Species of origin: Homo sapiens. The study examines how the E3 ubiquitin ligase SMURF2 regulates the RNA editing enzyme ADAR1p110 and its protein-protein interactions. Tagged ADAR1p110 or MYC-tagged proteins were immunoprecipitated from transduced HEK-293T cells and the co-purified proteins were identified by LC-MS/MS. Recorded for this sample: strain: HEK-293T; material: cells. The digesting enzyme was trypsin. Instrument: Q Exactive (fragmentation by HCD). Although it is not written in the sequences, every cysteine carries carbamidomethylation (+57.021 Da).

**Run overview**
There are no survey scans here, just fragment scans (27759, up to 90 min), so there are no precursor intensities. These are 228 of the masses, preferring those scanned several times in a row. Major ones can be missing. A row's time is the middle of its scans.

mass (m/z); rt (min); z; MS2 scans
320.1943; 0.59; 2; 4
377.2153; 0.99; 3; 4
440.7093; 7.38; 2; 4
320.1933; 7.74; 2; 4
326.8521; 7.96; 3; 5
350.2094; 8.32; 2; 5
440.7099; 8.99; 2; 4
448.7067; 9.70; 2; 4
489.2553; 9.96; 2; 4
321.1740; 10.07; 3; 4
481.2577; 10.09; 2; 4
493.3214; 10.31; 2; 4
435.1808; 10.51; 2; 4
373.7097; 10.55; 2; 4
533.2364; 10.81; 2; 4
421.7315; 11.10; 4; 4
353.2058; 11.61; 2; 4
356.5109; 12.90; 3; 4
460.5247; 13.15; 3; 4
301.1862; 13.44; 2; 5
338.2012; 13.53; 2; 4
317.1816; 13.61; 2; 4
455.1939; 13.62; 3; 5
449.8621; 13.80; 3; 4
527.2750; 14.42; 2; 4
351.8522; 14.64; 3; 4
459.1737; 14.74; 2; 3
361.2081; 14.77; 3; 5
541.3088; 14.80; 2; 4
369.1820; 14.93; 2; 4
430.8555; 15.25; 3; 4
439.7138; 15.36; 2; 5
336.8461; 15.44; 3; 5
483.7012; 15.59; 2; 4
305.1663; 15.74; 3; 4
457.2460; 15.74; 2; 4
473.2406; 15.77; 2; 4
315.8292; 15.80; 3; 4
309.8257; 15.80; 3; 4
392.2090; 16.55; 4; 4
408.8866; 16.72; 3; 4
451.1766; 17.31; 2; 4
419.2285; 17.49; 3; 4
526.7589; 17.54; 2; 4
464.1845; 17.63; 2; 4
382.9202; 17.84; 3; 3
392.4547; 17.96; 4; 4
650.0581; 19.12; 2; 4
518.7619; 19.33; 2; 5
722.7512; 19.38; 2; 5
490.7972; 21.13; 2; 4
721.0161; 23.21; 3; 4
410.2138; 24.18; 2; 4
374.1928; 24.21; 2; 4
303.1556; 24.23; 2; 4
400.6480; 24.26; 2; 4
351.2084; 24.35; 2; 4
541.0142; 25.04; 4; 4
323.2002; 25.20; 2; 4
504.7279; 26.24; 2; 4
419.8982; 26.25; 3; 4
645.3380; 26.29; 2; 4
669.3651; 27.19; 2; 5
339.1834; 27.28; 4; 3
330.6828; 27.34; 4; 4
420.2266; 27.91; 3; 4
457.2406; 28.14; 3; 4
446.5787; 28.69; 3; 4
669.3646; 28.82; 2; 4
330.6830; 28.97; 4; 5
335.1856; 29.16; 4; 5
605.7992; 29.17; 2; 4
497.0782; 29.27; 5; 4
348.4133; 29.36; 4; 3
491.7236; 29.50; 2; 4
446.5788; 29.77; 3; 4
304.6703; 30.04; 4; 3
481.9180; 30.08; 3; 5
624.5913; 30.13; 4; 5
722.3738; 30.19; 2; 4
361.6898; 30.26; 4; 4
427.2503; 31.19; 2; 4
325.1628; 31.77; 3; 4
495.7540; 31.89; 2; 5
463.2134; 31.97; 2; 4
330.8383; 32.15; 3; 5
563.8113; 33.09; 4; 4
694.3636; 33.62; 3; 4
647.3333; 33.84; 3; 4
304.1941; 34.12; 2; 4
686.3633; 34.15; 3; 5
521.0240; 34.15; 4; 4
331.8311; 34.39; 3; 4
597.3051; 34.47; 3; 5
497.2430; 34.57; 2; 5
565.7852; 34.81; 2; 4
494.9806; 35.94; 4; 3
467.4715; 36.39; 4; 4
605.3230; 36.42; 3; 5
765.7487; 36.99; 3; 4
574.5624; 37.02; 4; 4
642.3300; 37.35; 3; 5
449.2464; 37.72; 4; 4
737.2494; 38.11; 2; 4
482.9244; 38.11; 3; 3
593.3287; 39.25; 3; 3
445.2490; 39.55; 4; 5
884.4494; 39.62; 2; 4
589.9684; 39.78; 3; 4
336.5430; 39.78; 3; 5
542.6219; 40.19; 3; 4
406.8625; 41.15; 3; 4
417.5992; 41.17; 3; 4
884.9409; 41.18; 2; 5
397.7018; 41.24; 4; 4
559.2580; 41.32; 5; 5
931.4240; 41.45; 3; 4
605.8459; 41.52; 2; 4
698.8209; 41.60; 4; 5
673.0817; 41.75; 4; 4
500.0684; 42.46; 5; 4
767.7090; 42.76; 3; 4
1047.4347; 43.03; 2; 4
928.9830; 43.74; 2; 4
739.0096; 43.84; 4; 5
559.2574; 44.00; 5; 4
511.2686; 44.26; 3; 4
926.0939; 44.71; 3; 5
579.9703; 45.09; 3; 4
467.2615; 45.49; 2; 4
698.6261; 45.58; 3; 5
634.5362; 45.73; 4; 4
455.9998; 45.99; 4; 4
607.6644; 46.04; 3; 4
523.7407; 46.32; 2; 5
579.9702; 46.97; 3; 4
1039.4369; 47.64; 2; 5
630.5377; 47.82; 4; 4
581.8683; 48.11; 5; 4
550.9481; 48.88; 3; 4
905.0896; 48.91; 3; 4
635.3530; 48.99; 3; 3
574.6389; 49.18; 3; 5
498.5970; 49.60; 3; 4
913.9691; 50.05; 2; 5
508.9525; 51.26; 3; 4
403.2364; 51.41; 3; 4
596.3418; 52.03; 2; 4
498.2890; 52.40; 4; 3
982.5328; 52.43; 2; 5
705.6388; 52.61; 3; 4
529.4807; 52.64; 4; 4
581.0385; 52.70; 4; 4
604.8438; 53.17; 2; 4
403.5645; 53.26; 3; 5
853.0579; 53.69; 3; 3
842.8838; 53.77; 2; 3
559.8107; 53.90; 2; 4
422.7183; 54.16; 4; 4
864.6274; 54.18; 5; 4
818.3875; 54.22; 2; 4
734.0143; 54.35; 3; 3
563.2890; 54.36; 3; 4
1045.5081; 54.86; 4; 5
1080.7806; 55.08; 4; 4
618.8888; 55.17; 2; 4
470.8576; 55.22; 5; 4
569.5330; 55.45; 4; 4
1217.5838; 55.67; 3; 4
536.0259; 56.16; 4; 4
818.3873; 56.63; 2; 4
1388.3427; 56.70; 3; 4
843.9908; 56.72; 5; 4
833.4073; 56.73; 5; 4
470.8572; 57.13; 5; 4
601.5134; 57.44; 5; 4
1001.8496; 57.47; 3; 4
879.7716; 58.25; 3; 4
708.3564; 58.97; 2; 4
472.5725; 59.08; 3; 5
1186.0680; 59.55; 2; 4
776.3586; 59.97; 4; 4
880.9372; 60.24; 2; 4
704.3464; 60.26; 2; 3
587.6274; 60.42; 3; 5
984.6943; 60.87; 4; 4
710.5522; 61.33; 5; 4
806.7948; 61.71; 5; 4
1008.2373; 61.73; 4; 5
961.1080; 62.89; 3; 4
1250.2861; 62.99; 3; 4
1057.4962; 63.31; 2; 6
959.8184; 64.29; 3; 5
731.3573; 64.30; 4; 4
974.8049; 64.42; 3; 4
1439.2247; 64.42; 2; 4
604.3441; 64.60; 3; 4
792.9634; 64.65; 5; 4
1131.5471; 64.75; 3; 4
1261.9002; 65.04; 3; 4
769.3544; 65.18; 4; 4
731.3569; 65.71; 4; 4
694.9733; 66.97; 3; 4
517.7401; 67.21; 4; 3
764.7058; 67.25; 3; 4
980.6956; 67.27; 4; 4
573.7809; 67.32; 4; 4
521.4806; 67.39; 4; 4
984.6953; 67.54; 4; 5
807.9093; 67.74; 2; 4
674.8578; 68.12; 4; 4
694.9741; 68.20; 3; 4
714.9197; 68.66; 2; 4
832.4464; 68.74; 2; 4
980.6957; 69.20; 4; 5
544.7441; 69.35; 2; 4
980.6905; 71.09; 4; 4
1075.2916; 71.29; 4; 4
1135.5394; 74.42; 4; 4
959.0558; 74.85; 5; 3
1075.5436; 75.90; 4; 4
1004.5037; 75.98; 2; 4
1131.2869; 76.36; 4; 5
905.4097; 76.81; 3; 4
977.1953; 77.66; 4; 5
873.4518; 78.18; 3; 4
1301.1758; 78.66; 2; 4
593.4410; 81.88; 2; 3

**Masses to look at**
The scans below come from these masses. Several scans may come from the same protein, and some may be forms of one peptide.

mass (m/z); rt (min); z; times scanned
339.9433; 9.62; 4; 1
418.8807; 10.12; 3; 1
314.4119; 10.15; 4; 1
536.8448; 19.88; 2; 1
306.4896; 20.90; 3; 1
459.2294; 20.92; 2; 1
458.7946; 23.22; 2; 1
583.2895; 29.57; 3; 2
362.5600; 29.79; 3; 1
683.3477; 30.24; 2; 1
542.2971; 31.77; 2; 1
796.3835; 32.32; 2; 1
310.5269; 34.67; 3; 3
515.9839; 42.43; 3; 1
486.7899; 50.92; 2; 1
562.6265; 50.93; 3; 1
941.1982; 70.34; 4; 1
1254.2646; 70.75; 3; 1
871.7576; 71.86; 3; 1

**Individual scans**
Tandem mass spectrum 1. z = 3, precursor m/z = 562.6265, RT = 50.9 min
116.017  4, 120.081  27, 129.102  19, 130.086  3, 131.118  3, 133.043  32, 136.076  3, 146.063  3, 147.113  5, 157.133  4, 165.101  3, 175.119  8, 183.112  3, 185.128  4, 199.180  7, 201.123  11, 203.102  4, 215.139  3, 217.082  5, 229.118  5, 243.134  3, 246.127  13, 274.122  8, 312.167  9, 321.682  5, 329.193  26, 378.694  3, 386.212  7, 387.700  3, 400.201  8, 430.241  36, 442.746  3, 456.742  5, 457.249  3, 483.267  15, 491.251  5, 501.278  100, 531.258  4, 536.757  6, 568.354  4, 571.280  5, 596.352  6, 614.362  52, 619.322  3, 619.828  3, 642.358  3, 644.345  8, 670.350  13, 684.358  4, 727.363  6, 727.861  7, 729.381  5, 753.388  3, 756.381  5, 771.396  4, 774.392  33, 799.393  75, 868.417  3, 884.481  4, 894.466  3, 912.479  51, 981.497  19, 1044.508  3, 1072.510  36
Sequences that fit:
1. DLERGVEICIATPGR (prob. 0.99)
Matched peaks: y1 +R (175.119) | y3 +PG (329.193) | y3++ (165.101) | y4 +T (430.241) | y5 +A (501.278) | y6 +I (614.362) | y7 +C (774.392) | y7++ (387.700) | y13++ (729.381) | b2 +DL (229.118) | b5 +ERG (571.280) | b6 +V (670.350) | b7 +E (799.393) | b7++ (400.201) | b8 +I (912.479) | b8++ (456.742) | b9 +C (1072.510) | b9++ (536.757) | b13++ (727.861) | b14++ +G (756.381) | y3-NH3 (312.167) | y5-H2O (483.267) | y6-H2O (596.352) | y7-H2O++ (378.694) | b8-H2O (894.466) | a2 (201.123) | a6 (642.358) | a7 (771.396) | a8 (884.481) | a9 (1044.508) | int(IA-CO) (157.133) | int(IA) (185.128) | int(LE-CO) (215.139) | int(LE) (243.134) | int(IC-CO) (246.127) | int(IC) (274.122) | C(cam) immonium (133.043)

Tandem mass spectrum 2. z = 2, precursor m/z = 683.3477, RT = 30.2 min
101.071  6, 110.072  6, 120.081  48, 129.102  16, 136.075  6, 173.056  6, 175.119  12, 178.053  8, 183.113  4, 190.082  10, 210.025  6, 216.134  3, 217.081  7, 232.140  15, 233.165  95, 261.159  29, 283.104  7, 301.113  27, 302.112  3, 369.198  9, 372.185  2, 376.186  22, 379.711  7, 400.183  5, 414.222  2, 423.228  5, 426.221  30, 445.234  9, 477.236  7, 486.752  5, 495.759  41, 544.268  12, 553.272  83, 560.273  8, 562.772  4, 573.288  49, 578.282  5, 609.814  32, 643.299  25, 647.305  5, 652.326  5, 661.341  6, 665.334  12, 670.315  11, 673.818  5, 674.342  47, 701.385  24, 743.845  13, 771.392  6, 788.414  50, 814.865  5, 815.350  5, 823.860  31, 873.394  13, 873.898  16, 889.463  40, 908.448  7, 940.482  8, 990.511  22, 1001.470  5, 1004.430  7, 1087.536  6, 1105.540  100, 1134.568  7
Sequences that fit:
1. FIDTTSKFGHGR (prob. 0.99)
Matched peaks: y1 +R (175.119) | y2 +G (232.140) | y3 +H (369.198) | y4 +G (426.221) | y5 +F (573.288) | y6 +K (701.385) | y7 +S (788.414) | y8 +T (889.463) | y8++ (445.234) | y9 +T (990.511) | y9++ (495.759) | y10 +D (1105.540) | y10++ (553.272) | y11++ +I (609.814) | b2 +FI (261.159) | b3 +D (376.186) | b4 +T (477.236) | b5 +T (578.282) | b8 +SKF (940.482) | y7-NH3 (771.392) | y9-H2O++ (486.752) | y10-H2O (1087.536) | y10-H2O++ (544.268) | b5-H2O (560.273) | b6-H2O (647.305) | a2 (233.165) | precursor-H2O++ (674.342) | int(SK) (216.134) | int(DT) (217.081) | H immonium (110.072) | F immonium (120.081)

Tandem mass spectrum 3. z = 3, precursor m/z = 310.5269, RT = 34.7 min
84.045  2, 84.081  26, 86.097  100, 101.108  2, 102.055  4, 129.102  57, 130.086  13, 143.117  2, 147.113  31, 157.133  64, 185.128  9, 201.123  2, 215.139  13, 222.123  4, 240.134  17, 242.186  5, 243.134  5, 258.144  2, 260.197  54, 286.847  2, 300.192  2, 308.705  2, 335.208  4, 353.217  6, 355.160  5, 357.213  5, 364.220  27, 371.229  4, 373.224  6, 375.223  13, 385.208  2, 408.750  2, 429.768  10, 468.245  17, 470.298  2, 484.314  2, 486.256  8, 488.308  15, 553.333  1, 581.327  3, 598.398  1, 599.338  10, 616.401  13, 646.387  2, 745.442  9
Sequences that fit:
1. ALEKIDLK (prob. 0.99)
Matched peaks: y1 +K (147.113) | y2 +L (260.197) | y3 +D (375.223) | y4 +I (488.308) | y5 +K (616.401) | y5++ (308.705) | y6 +E (745.442) | y6++ (373.224) | y7++ +L (429.768) | y7+++ (286.847) | b2 +AL (185.128) | y1-H2O (129.102) | y1-NH3 (130.086) | y2-H2O (242.186) | y3-H2O (357.213) | y4-H2O (470.298) | y5-NH3++ (300.192) | y6-H2O++ (364.220) | a2 (157.133) | int(LE-CO) (215.139) | int(EK-H2O) (240.134) | int(LE) (243.134) | int(EK) (258.144) | int(LEK-H2O) (353.217) | int(LEK) (371.229) | int(LEKI) (484.314) | int(EKID) (486.256) | E-H2O immonium (84.045) | K-NH3 immonium (84.081) | L/I immonium (86.097) | K immonium (101.108) | E immonium (102.055)

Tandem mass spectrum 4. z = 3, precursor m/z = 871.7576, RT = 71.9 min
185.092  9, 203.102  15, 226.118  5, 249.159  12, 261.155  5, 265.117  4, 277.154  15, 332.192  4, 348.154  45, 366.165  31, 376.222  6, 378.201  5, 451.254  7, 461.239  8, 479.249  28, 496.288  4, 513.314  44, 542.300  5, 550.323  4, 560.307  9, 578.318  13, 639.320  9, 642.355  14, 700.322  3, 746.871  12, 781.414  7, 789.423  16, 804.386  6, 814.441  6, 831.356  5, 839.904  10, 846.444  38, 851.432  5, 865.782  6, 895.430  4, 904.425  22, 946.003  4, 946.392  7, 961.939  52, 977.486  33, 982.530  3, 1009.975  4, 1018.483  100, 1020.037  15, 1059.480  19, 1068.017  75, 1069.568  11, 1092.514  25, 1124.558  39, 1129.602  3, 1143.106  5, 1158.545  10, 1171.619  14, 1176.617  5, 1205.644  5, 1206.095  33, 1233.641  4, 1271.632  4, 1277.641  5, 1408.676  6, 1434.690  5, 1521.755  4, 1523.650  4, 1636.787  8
Sequences that fit:
1. TTYLVLDEADRMLDMGFEPQIR (prob. 0.99)
Matched peaks: y4 (513.314) | y5 +E (642.355) | y6 +F (789.423) | y7 +G (846.444) | y8 +M (977.486) | y9 +D (1092.514) | y12++ +RML (746.871) | y13++ +D (804.386) | y14++ +A (839.904) | y15++ +E (904.425) | y16++ +D (961.939) | y17++ +L (1018.483) | y18++ +V (1068.017) | y19++ +L (1124.558) | y20++ +Y (1206.095) | b2 +TT (203.102) | b3 +Y (366.165) | b4 +L (479.249) | b5 +V (578.318) | b11 (1277.641) | b11++ (639.320) | b12 +M (1408.676) | b13 +L (1521.755) | b14 +D (1636.787) | y4-NH3 (496.288) | y17-NH3++ (1009.975) | b2-H2O (185.092) | b3-H2O (348.154) | b4-H2O (461.239) | b5-H2O (560.307) | a4 (451.254) | a5 (550.323) | int(PQ) (226.118) | int(YL-CO) (249.159) | int(TY) (265.117) | int(YL) (277.154) | int(YLV) (376.222) | int(TYL) (378.201)

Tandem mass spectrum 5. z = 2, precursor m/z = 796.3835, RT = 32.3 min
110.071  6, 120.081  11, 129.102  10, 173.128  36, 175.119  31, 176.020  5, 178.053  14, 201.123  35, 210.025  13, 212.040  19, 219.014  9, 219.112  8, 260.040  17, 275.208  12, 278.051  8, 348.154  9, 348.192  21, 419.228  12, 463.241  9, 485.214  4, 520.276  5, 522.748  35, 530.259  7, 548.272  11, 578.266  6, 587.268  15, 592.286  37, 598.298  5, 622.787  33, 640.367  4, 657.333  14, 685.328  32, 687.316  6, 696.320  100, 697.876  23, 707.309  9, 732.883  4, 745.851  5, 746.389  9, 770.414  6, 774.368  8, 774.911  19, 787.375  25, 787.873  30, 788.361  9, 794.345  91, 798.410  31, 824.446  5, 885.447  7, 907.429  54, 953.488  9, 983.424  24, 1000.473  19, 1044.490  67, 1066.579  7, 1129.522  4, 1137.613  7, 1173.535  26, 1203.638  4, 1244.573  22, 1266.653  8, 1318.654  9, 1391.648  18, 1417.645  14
Sequences that fit:
1. TVFAEHISDECKR (prob. 0.99)
Matched peaks: y1 +R (175.119) | y3 +CK (463.241) | y4 +E (592.286) | y5 +D (707.309) | y6 +S (794.345) | y7 +I (907.429) | y8 +H (1044.490) | y8++ (522.748) | y9 +E (1173.535) | y9++ (587.268) | y10 +A (1244.573) | y10++ (622.787) | y11 +F (1391.648) | y11++ (696.320) | y12++ +V (745.851) | b2 +TV (201.123) | b3 +F (348.192) | b4 +A (419.228) | b5 +E (548.272) | b6 +H (685.328) | b7 +I (798.410) | b8 +S (885.447) | b9 +D (1000.473) | b10 +E (1129.522) | b12 +CK (1417.645) | y9-H2O++ (578.266) | y11-H2O++ (687.316) | b5-H2O (530.259) | a2 (173.128) | a5 (520.276) | a6 (657.333) | a7 (770.414) | precursor-H2O++ (787.375) | precursor-NH3++ (787.873) | int(FA) (219.112) | int(FAE) (348.154) | int(FAEH) (485.214) | H immonium (110.071) | F immonium (120.081)

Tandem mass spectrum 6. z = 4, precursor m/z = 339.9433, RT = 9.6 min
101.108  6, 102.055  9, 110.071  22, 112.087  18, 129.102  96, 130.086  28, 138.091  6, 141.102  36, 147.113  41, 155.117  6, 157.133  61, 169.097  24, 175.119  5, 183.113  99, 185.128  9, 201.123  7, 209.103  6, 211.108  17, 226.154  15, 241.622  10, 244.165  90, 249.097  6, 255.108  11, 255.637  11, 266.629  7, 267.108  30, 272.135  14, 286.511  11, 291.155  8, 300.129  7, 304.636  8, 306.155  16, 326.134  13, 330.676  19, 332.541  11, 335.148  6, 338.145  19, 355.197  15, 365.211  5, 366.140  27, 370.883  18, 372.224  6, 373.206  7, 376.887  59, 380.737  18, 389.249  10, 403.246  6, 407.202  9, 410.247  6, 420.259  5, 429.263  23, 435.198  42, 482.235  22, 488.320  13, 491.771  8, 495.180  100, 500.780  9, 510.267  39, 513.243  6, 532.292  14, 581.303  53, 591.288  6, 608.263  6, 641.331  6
Sequences that fit:
1. EVDRPGSKVNKK (prob. 0.90)
Matched peaks: y1 +K (147.113) | y3 +NK (389.249) | y4 +V (488.320) | y7++ +GSK (380.737) | y8++ +P (429.263) | y8+++ (286.511) | y10+++ +DR (376.887) | y1-H2O (129.102) | y1-NH3 (130.086) | y3-NH3 (372.224) | y8-H2O++ (420.259) | b2-H2O (211.108) | b3-H2O (326.134) | b4-H2O (482.235) | b4-H2O++ (241.622) | a1 (102.055) | a2 (201.123) | K immonium (101.108) | R-NH3 immonium (112.087)

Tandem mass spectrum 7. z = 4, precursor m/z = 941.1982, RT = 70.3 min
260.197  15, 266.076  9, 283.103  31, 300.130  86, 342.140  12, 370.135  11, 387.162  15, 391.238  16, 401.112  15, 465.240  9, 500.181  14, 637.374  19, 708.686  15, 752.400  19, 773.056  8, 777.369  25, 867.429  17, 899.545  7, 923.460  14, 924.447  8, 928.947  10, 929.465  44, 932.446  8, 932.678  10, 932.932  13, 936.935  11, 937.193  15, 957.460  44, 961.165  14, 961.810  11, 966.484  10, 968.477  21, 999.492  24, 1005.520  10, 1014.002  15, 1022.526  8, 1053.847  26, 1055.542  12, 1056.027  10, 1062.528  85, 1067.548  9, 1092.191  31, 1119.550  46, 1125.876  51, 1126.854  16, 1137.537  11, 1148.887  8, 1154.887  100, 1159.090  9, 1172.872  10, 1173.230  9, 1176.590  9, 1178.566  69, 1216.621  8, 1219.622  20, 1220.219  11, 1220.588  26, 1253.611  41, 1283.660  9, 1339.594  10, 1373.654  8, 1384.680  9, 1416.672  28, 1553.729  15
Sequences that fit:
1. NNASTDYDLSDKSINPLGGFVHYGEVTN[Deamidated]DFVMLK (prob. 0.99)
Matched peaks: y2 +LK (260.197) | y3 +M (391.238) | y5 +FV (637.374) | y6 +D (752.400) | y7 +N[Deamidated] (867.429) | y8 +T (968.477) | y9 +V (1067.548) | y11 +GE (1253.611) | y12 +Y (1416.672) | y13 +H (1553.729) | y13++ (777.369) | y16++ +GFV (928.947) | y17++ +G (957.460) | y18++ +L (1014.002) | y19++ +P (1062.528) | y19+++ (708.686) | y20++ +N (1119.550) | y23++ +KSI (1283.660) | y25++ +SD (1384.680) | y25+++ (923.460) | y26+++ +L (961.165) | y27+++ +D (999.492) | y28+++ +Y (1053.847) | y29+++ +D (1092.191) | y30+++ +T (1125.876) | y31+++ +S (1154.887) | y32+++ +A (1178.566) | b3 +NNA (300.130) | b4 +S (387.162) | b3-NH3 (283.103) | b4-NH3 (370.135) | b25-NH3++ (1339.594) | precursor-NH3++++ (936.935) | precursor-NH3++++ 13C (937.193)

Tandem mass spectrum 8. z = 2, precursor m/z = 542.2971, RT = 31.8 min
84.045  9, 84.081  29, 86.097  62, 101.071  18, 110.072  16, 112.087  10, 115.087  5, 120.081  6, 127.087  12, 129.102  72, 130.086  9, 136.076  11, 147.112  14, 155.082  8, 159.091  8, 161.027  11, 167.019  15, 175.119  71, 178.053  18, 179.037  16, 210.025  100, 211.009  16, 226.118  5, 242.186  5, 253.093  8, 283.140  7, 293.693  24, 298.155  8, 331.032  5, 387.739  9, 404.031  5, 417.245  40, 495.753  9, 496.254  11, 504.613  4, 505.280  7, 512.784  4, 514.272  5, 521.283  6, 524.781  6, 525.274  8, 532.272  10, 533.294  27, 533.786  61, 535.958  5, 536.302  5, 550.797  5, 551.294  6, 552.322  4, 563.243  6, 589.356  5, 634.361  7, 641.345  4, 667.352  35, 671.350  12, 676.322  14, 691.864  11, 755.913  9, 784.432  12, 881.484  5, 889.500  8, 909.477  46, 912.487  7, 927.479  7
Sequences that fit:
1. GPQIRDLER (prob. 0.98)
Matched peaks: y1 +R (175.119) | y3 +LE (417.245) | y4 +D (532.272) | b2 +GP (155.082) | b3 +Q (283.140) | b5 +IR (552.322) | b6 +D (667.352) | b8 +LE (909.477) | y5-NH3 (671.350) | y6-NH3 (784.432) | y7-NH3 (912.487) | a2 (127.087) | a8 (881.484) | precursor-H2O++ (533.294) | precursor-NH3++ (533.786) | int(PQ) (226.118) | E-H2O immonium (84.045) | L/I immonium (86.097) | Q immonium (101.071) | R-NH3 immonium (112.087)

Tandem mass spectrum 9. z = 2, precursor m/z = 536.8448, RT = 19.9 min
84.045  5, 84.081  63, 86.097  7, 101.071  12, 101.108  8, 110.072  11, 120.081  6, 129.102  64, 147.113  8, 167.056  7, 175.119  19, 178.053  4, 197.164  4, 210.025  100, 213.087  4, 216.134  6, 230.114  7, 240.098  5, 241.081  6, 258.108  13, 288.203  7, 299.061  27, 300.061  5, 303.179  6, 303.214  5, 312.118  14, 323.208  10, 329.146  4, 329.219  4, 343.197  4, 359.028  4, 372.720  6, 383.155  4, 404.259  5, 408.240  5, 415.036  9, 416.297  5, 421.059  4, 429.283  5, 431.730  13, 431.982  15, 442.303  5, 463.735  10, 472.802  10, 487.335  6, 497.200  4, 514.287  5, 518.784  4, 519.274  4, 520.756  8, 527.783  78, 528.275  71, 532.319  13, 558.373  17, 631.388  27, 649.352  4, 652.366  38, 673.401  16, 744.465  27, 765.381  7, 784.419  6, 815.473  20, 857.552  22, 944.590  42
Sequences that fit:
1. KSLLVQTKR (prob. 0.99)
Matched peaks: y1 +R (175.119) | y2 +K (303.214) | y3 +T (404.259) | y4 +Q (532.319) | y5 +V (631.388) | y6 +L (744.465) | y7 +L (857.552) | y7++ (429.283) | y8 +S (944.590) | y8++ (472.802) | b2 +KS (216.134) | b3 +L (329.219) | b4 +L (442.303) | a1 (101.108) | Q-NH3 immonium (84.045) | K-NH3 immonium (84.081) | L/I immonium (86.097) | Q immonium (101.071)

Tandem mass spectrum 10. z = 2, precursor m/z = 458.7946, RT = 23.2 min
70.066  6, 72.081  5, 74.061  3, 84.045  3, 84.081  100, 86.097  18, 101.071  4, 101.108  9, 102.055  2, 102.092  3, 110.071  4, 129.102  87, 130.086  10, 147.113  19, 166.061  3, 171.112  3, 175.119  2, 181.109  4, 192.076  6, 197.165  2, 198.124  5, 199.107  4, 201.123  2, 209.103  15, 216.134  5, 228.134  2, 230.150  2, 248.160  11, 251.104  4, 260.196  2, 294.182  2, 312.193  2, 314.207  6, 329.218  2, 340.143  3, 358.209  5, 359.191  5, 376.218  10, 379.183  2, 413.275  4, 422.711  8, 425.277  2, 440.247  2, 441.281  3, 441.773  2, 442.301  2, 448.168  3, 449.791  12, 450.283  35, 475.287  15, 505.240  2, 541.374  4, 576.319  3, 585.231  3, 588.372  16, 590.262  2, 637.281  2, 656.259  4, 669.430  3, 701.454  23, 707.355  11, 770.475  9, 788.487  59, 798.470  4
Relative to scan 9, this peptide measures about 156.10 Da lighter. Shared peaks include scan 9's b2, b3 and b4. Moved by the same mass: scan 9's y2 to 147.113 (y1 here), y3 to 248.160 (y2 here), y4 to 376.218 (y3 here), y5 to 475.287 (y4 here), y6 to 588.372 (y5 here).
Sequences that fit:
1. KSLLVQTK (prob. 0.99)
Matched peaks: y1 +K (147.113) | y2 +T (248.160) | y3 +Q (376.218) | y4 +V (475.287) | y5 +L (588.372) | y6 +L (701.454) | y7 +S (788.487) | b2 +KS (216.134) | b3 +L (329.218) | b4 +L (442.301) | b5 +V (541.374) | b6 +Q (669.430) | b7 +T (770.475) | y1-H2O (129.102) | y1-NH3 (130.086) | y2-H2O (230.150) | y3-H2O (358.209) | y3-NH3 (359.191) | b2-H2O (198.124) | b2-NH3 (199.107) | b3-NH3 (312.193) | b4-NH3 (425.277) | a1 (101.108) | precursor-H2O++ (449.791) | precursor-NH3++ (450.283) | int(SL) (201.123) | int(VQ) (228.134) | int(SLL) (314.207) | int(SLLV) (413.275) | V immonium (72.081) | T immonium (74.061) | Q-NH3 immonium (84.045) | K-NH3 immonium (84.081) | L/I immonium (86.097) | Q immonium (101.071)

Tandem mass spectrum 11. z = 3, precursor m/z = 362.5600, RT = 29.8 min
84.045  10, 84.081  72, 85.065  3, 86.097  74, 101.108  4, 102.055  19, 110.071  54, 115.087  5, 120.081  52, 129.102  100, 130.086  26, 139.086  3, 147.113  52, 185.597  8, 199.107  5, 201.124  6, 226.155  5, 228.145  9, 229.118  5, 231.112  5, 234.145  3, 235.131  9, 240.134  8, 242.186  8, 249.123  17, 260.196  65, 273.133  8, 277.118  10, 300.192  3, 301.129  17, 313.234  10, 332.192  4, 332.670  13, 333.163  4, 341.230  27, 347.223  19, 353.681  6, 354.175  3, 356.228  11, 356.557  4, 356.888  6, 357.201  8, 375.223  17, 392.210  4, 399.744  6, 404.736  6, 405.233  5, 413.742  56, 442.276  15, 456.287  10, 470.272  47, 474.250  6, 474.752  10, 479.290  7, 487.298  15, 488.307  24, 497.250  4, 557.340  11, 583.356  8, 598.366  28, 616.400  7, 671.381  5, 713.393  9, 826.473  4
Against scan 3, the neutral mass is about 156.10 Da heavier. The peaks in common include scan 3's y1, y2, y3, y4 and y5. Shifted by that mass: scan 3's b2 to 341.230 (b3 here).
Sequences that fit:
1. RALEKIDLK (prob. 0.99)
Matched peaks: y1 +K (147.113) | y2 +L (260.196) | y3 +D (375.223) | y4 +I (488.307) | y5 +K (616.400) | b2 +RA (228.145) | b3 +L (341.230) | b4 +E (470.272) | b5 +K (598.366) | b6++ +I (356.228) | b7 +D (826.473) | b7++ (413.742) | y1-H2O (129.102) | y1-NH3 (130.086) | y2-H2O (242.186) | y5-NH3++ (300.192) | b6-H2O++ (347.223) | b7-H2O++ (404.736) | b7-NH3++ (405.233) | a3 (313.234) | a4 (442.276) | precursor-H2O+++ (356.557) | precursor-NH3+++ (356.888) | int(ID-CO) (201.124) | int(ID) (229.118) | E-H2O immonium (84.045) | K-NH3 immonium (84.081) | L/I immonium (86.097) | K immonium (101.108) | E immonium (102.055)
Probably mixed in: HYPVFENPKQGK, 4+, precursor 361.69. Ions: b2 (301.129) | y3 (332.192) | b4 (497.250) | y5 (557.340) | y6 (671.381)

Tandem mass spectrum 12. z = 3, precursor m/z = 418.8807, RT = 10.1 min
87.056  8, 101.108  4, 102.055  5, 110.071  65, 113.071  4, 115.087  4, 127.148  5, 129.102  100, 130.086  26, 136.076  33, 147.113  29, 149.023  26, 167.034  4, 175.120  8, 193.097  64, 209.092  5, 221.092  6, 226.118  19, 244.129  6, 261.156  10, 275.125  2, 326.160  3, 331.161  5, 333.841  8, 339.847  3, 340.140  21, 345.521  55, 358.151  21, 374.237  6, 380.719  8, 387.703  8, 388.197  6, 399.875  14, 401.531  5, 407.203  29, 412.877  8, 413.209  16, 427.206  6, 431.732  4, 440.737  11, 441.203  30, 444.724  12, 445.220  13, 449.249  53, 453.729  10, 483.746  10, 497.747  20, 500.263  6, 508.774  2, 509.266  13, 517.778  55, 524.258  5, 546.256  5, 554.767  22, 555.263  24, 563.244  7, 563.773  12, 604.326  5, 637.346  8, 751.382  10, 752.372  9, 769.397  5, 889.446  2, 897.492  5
Sequences that fit:
1. GYHHRTEINK (prob. 0.75)
2. GYHHRTELNK (prob. 0.15)
I/L variants: identical fragment masses.
Matched peaks, taking the likeliest candidate: y1 +K (147.113) | y2 +N (261.156) | y3 +I (374.237) | y5 +TE (604.326) | y6++ +R (380.719) | y7 +H (897.492) | y7++ (449.249) | y8++ +H (517.778) | y8+++ (345.521) | y9+++ +Y (399.875) | b2 +GY (221.092) | b3 +H (358.151) | b5++ +HR (326.160) | b7++ +TE (441.203) | b8++ +I (497.747) | b9++ +N (554.767) | y1-H2O (129.102) | y1-NH3 (130.086) | y2-NH3 (244.129) | y7-NH3++ (440.737) | y8-H2O++ (508.774) | y8-NH3++ (509.266) | b3-H2O (340.140) | b9-NH3++ (546.256) | a2 (193.097) | precursor-H2O+++ (412.877) | precursor-NH3+++ (413.209) | int(HH) (275.125) | int(HRTE) (524.258) | N immonium (87.056) | K immonium (101.108) | E immonium (102.055) | H immonium (110.071) | Y immonium (136.076)

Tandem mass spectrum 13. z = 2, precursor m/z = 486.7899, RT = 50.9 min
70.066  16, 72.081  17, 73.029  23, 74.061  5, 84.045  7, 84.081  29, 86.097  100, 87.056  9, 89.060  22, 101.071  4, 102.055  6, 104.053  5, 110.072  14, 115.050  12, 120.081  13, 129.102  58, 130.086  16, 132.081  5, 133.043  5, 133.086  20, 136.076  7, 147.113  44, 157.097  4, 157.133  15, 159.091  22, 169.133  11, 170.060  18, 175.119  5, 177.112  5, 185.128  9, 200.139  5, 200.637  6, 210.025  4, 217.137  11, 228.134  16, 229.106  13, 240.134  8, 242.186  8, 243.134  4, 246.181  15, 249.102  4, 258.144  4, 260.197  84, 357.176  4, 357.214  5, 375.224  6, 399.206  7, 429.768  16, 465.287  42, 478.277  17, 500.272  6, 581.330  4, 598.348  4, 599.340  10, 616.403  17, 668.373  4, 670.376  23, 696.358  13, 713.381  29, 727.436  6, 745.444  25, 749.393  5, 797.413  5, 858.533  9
Relative to scan 3, this peptide measures about 43.01 Da heavier. The peaks in common include scan 3's y1, y2, y3, y5, y6 and y7++. Moved by the same mass: scan 3's b2 to 228.134.
Sequences that fit:
1. [Carbamyl]-ALEKIDLK (prob. 0.90)
Matched peaks: y1 +K (147.113) | y2 +L (260.197) | y3 +D (375.224) | y5 +KI (616.403) | y6 +E (745.444) | y7 +L (858.533) | y7++ (429.768) | b1 +[Carbamyl]-A (115.050) | b2 +L (228.134) | b3 +E (357.176) | b6 +KID (713.381) | y1-H2O (129.102) | y1-NH3 (130.086) | y2-H2O (242.186) | y3-H2O (357.214) | y6-H2O (727.436) | b5-NH3 (581.330) | b6-NH3 (696.358) | a1 (87.056) | a2 (200.139) | precursor-NH3++ (478.277) | int(EK-H2O) (240.134) | int(LE) (243.134) | int(EK) (258.144) | E-H2O immonium (84.045) | K-NH3 immonium (84.081) | L/I immonium (86.097) | E immonium (102.055)

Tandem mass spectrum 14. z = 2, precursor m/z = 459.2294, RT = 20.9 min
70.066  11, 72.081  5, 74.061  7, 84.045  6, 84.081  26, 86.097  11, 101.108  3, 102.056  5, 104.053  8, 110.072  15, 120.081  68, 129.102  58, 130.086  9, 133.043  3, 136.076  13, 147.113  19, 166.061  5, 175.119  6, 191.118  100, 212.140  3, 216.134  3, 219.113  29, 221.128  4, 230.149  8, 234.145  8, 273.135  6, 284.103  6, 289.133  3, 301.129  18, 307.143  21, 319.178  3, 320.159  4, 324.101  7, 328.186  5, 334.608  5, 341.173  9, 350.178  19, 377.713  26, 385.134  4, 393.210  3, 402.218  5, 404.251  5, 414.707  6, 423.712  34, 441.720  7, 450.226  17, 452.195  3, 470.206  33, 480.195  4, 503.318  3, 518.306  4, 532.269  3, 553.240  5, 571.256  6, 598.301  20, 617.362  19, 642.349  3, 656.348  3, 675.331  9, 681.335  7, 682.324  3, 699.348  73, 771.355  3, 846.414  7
Sequences that fit:
1. AFTKYCK (prob. 0.99)
Matched peaks: y1 +K (147.113) | y2 +C (307.143) | y3 +Y (470.206) | y4 +K (598.301) | y5 +T (699.348) | y5++ (350.178) | y6 +F (846.414) | y6++ (423.712) | b2 +AF (219.113) | b3 +T (320.159) | b6 +KYC (771.355) | y1-H2O (129.102) | y1-NH3 (130.086) | y2-H2O (289.133) | y3-H2O (452.195) | y5-H2O (681.335) | y5-NH3 (682.324) | y5-H2O++ (341.173) | y6-H2O++ (414.707) | a2 (191.118) | precursor-H2O++ (450.226) | int(TK-H2O) (212.140) | int(TK) (230.149) | int(YC) (324.101) | int(TKY) (393.210) | int(TKYC) (553.240) | T immonium (74.061) | K-NH3 immonium (84.081) | K immonium (101.108) | F immonium (120.081) | C(cam) immonium (133.043) | Y immonium (136.076)

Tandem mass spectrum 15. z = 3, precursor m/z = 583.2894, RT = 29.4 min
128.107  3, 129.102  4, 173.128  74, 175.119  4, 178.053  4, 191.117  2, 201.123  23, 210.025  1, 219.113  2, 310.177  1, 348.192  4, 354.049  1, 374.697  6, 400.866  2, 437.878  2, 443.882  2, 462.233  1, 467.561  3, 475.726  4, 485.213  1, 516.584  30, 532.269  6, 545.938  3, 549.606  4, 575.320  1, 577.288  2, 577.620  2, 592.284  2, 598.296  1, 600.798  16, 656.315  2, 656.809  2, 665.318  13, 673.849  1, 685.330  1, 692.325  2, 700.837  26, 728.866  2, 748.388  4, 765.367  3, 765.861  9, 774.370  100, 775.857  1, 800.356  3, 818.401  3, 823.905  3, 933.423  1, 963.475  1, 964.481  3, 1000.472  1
Against scan 5, the neutral mass is about 156.09 Da heavier. Shared peaks include that scan's b2, b3, b6, b9 and y1. Moved by the same mass, divided by the ion's charge: that scan's y4 to 748.388 (y5 here), y8++ to 600.798 (y9++ here), y9++ to 665.318 (y10++ here), y10++ to 700.837 (y11++ here), y11++ to 774.370 (y12++ here).
Sequences that fit:
1. TVFAEHISDECKRR (prob. 0.99)
Matched peaks: y1 +R (175.119) | y4++ +CKR (310.177) | y5 +E (748.388) | y5++ (374.697) | y7++ +SD (475.726) | y8++ +I (532.269) | y9++ +H (600.798) | y10++ +E (665.318) | y11++ +A (700.837) | y11+++ (467.561) | y12++ +F (774.370) | y12+++ (516.584) | y13++ +V (823.905) | y13+++ (549.606) | b2 +TV (201.123) | b3 +F (348.192) | b6 +AEH (685.330) | b9 +ISD (1000.472) | y7-NH3 (933.423) | y9-NH3++ (592.284) | y10-H2O++ (656.315) | y10-NH3++ (656.809) | y11-NH3++ (692.325) | y12-H2O++ (765.367) | y12-NH3++ (765.861) | a2 (173.128) | precursor-H2O+++ (577.288) | int(FA-CO) (191.117) | int(FA) (219.113) | int(FAEH) (485.213) | precursor-H2O+++ 13C (577.620)

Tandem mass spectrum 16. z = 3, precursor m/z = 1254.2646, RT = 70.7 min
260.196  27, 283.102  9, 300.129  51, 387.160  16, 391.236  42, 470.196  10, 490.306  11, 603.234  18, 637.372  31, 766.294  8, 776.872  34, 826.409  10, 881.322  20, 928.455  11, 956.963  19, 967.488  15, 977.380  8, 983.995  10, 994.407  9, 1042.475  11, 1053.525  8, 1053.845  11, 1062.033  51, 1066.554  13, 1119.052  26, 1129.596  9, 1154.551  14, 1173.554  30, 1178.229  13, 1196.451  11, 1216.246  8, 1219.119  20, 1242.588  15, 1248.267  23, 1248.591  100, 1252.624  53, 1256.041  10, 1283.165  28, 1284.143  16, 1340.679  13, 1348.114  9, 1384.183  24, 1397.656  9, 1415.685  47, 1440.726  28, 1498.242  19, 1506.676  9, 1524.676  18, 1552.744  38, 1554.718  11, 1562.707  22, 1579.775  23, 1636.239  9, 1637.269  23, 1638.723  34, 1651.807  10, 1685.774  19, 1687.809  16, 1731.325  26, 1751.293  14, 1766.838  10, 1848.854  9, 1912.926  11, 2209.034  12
Relative to scan 7, this peptide measures about 0.99 Da lighter. The peaks in common include scan 7's b3, b4, y2, y3 and y5. Shifted by that mass: scan 7's y8 to 967.488, y9 to 1066.554, y11 to 1252.624, y12 to 1415.685, y13 to 1552.744.
Sequences that fit:
1. NNASTDYDLSDKSINPLGGFVHYGEVTNDFVMLK (prob. 0.99)
Matched peaks: y2 +LK (260.196) | y3 +M (391.236) | y4 +V (490.306) | y5 +F (637.372) | y8 +TND (967.488) | y9 +V (1066.554) | y11 +GE (1252.624) | y12 +Y (1415.685) | y13 +H (1552.744) | y13++ (776.872) | y14 +V (1651.807) | y14++ (826.409) | y16++ +GF (928.455) | y17 +G (1912.926) | y17++ (956.963) | y19++ +PL (1062.033) | y20++ +N (1119.052) | y22++ +SI (1219.119) | y23++ +K (1283.165) | y24++ +D (1340.679) | y25++ +S (1384.183) | y26++ +L (1440.726) | y27++ +D (1498.242) | y28++ +Y (1579.775) | y30++ +TD (1687.809) | y31++ +S (1731.325) | y31+++ (1154.551) | y32++ +A (1766.838) | y32+++ (1178.229) | y33+++ +N (1216.246) | b3 +NNA (300.129) | b4 +S (387.160) | b6 +TD (603.234) | b7 +Y (766.294) | b8 +D (881.322) | b9 +L (994.407) | b14 (1524.676) | b15 +N (1638.723) | b17 +PL (1848.854) | b21 (2209.034) | b22++ +H (1173.554) | b25++ +YGE (1348.114) | b26++ +V (1397.656) | b29++ +TND (1562.707) | b30++ +F (1636.239) | b31++ +V (1685.774) | b32++ +M (1751.293) | y19-NH3++ (1053.525) | b3-NH3 (283.102) | b5-H2O (470.196) | b9-NH3 (977.380) | b14-H2O (1506.676) | precursor-H2O+++ (1248.267) | precursor-NH3+++ (1248.591)

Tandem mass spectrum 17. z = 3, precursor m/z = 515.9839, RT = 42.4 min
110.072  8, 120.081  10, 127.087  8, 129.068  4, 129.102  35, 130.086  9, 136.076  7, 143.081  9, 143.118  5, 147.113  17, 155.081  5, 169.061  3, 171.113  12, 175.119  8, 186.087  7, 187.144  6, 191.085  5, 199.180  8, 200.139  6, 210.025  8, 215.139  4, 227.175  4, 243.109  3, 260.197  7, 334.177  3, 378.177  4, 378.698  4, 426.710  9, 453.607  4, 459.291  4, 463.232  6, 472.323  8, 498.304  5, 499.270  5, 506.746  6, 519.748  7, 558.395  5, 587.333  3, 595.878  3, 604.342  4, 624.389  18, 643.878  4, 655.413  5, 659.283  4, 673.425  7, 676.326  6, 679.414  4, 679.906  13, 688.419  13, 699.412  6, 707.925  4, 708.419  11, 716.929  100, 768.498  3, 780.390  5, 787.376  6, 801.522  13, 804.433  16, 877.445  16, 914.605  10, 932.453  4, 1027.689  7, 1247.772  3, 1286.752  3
Sequences that fit:
1. IGQGYLIKDGKLIK (prob. 0.99)
Matched peaks: y1 +K (147.113) | y2 +I (260.197) | y3++ +L (187.144) | y5 +GK (558.395) | y6 +D (673.425) | y7 +K (801.522) | y8 +I (914.605) | y9 +L (1027.689) | y10++ +Y (595.878) | y11 +G (1247.772) | y11++ (624.389) | y12++ +Q (688.419) | y13++ +G (716.929) | b2 +IG (171.113) | b11++ (587.333) | b12 +L (1286.752) | b12++ (643.878) | y1-H2O (129.102) | y1-NH3 (130.086) | y6-H2O (655.413) | y12-H2O++ (679.414) | y12-NH3++ (679.906) | y13-H2O++ (707.925) | y13-NH3++ (708.419) | a2 (143.118) | int(GQ) (186.087) | int(LI-CO) (199.180) | int(LI) (227.175) | int(GQG) (243.109) | int(GYL) (334.177) | Y immonium (136.076)

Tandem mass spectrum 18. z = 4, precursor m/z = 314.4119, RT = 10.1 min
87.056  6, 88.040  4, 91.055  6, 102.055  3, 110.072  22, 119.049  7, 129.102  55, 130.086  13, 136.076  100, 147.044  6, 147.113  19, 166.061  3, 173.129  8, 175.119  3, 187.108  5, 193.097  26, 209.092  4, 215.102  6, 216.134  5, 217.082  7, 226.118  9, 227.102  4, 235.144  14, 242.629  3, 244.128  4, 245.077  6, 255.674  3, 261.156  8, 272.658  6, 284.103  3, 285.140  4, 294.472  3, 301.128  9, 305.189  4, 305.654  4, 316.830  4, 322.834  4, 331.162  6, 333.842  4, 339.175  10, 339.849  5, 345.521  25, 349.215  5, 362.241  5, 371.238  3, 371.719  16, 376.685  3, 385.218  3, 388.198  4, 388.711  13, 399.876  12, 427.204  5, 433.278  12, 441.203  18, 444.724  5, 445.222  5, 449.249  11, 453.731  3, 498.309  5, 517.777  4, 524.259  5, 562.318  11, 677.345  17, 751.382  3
Sequences that fit:
1. GYHHRTEINK (prob. 0.75)
2. GYHHRTELNK (prob. 0.15)
I/L variants: identical fragment masses.
Matched peaks, taking the likeliest candidate: y1 +K (147.113) | y2 +N (261.156) | y7++ (449.249) | y8++ +H (517.777) | y8+++ (345.521) | y9+++ +Y (399.876) | b6++ (376.685) | b7++ +E (441.203) | b7+++ (294.472) | y1-H2O (129.102) | y1-NH3 (130.086) | y2-NH3 (244.128) | a2 (193.097) | int(YH) (301.128) | int(HRTE) (524.259) | N immonium (87.056) | E immonium (102.055) | H immonium (110.072) | Y immonium (136.076)
Probably mixed in: YVDEASKK, 3+, precursor 313.83. Ions: y3 (362.241) | y4 (433.278) | y5 (562.318) | y6 (677.345)

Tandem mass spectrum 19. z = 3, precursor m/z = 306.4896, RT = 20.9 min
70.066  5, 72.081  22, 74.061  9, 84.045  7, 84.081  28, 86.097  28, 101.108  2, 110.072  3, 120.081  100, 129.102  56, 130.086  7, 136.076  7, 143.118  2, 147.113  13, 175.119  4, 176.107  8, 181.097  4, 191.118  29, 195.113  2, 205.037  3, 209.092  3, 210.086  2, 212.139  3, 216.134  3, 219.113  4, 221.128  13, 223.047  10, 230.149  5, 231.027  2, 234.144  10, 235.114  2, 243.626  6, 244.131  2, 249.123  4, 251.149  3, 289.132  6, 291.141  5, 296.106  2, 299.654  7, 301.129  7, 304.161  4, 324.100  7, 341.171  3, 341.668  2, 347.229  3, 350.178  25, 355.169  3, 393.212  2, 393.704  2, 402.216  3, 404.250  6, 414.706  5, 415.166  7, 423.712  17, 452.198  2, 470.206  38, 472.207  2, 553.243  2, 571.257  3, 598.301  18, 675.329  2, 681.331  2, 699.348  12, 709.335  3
Same neutral mass as scan 14, at another charge and at about the same time. Recurring here: scan 14's b2, y1, y3, y4, y5, y5++ and y6++.
Sequences that fit:
1. AFTKYCK (prob. 0.99)
Matched peaks: y1 +K (147.113) | y1++ (74.061) | y3 +YC (470.206) | y4 +K (598.301) | y4++ (299.654) | y5 +T (699.348) | y5++ (350.178) | y6++ +F (423.712) | b2 +AF (219.113) | y1-H2O (129.102) | y1-NH3 (130.086) | y2-H2O (289.132) | y3-H2O (452.198) | y4-NH3++ (291.141) | y5-H2O (681.331) | y5-H2O++ (341.171) | y5-NH3++ (341.668) | y6-H2O++ (414.706) | a2 (191.118) | int(TK-H2O) (212.139) | int(FT-CO) (221.128) | int(TK) (230.149) | int(FT) (249.123) | int(YC-CO) (296.106) | int(YC) (324.100) | int(TKY) (393.212) | int(TKYC) (553.243) | K-NH3 immonium (84.081) | K immonium (101.108) | F immonium (120.081) | Y immonium (136.076)

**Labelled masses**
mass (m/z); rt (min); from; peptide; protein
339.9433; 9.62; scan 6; EVDRPGSKVNKK; RPL3
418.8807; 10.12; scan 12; GYHHRTEINK (I or L uncertain); RPL3 (or a close relative)
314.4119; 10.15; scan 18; GYHHRTEINK (I or L uncertain); RPL3 (or a close relative)
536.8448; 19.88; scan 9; KSLLVQTKR; RPL3
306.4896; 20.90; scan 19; AFTKYCK; RPL3
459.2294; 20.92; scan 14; AFTKYCK; RPL3
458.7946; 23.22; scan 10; KSLLVQTK; RPL3
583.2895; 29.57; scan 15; TVFAEHISDECKRR; RPL3
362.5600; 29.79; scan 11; RALEKIDLK; RPL3
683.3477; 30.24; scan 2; FIDTTSKFGHGR; RPL3 (or a close relative)
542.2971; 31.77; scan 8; GPQIRDLER; DDX5 (or a close relative)
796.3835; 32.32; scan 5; TVFAEHISDECKR; RPL3
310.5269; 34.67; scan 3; ALEKIDLK; RPL3
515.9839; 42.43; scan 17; IGQGYLIKDGKLIK; RPL3
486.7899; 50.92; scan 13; [Carbamyl]-ALEKIDLK; RPL3
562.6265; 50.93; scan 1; DLERGVEICIATPGR; DDX5 (or a close relative)
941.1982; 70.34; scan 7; NNASTDYDLSDKSINPLGGFVHYGEVTN[Deamidated]DFVMLK; RPL3
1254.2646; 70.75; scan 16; NNASTDYDLSDKSINPLGGFVHYGEVTNDFVMLK; RPL3
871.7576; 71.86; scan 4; TTYLVLDEADRMLDMGFEPQIR; DDX5

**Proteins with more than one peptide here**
- Scans 1, 4 and 8: 3 peptides of Probable ATP-dependent RNA helicase DDX5 (DDX5, P17844). These scans cover residues 208-227 and 242-263 of its 614 residues. 2 of the peptides could also come from a close relative.
- Scans 2, 3, 5, 6, 7, 9, 10, 11, 12, 13, 14, 15, 16, 17, 18 and 19: 12 peptides of Large ribosomal subunit protein uL3 (RPL3, P39023). These scans cover residues 59-70, 104-117, 129-135, 273-282, 287-334 and 349-378 of its 403 residues. 2 of the peptides could also come from a close relative.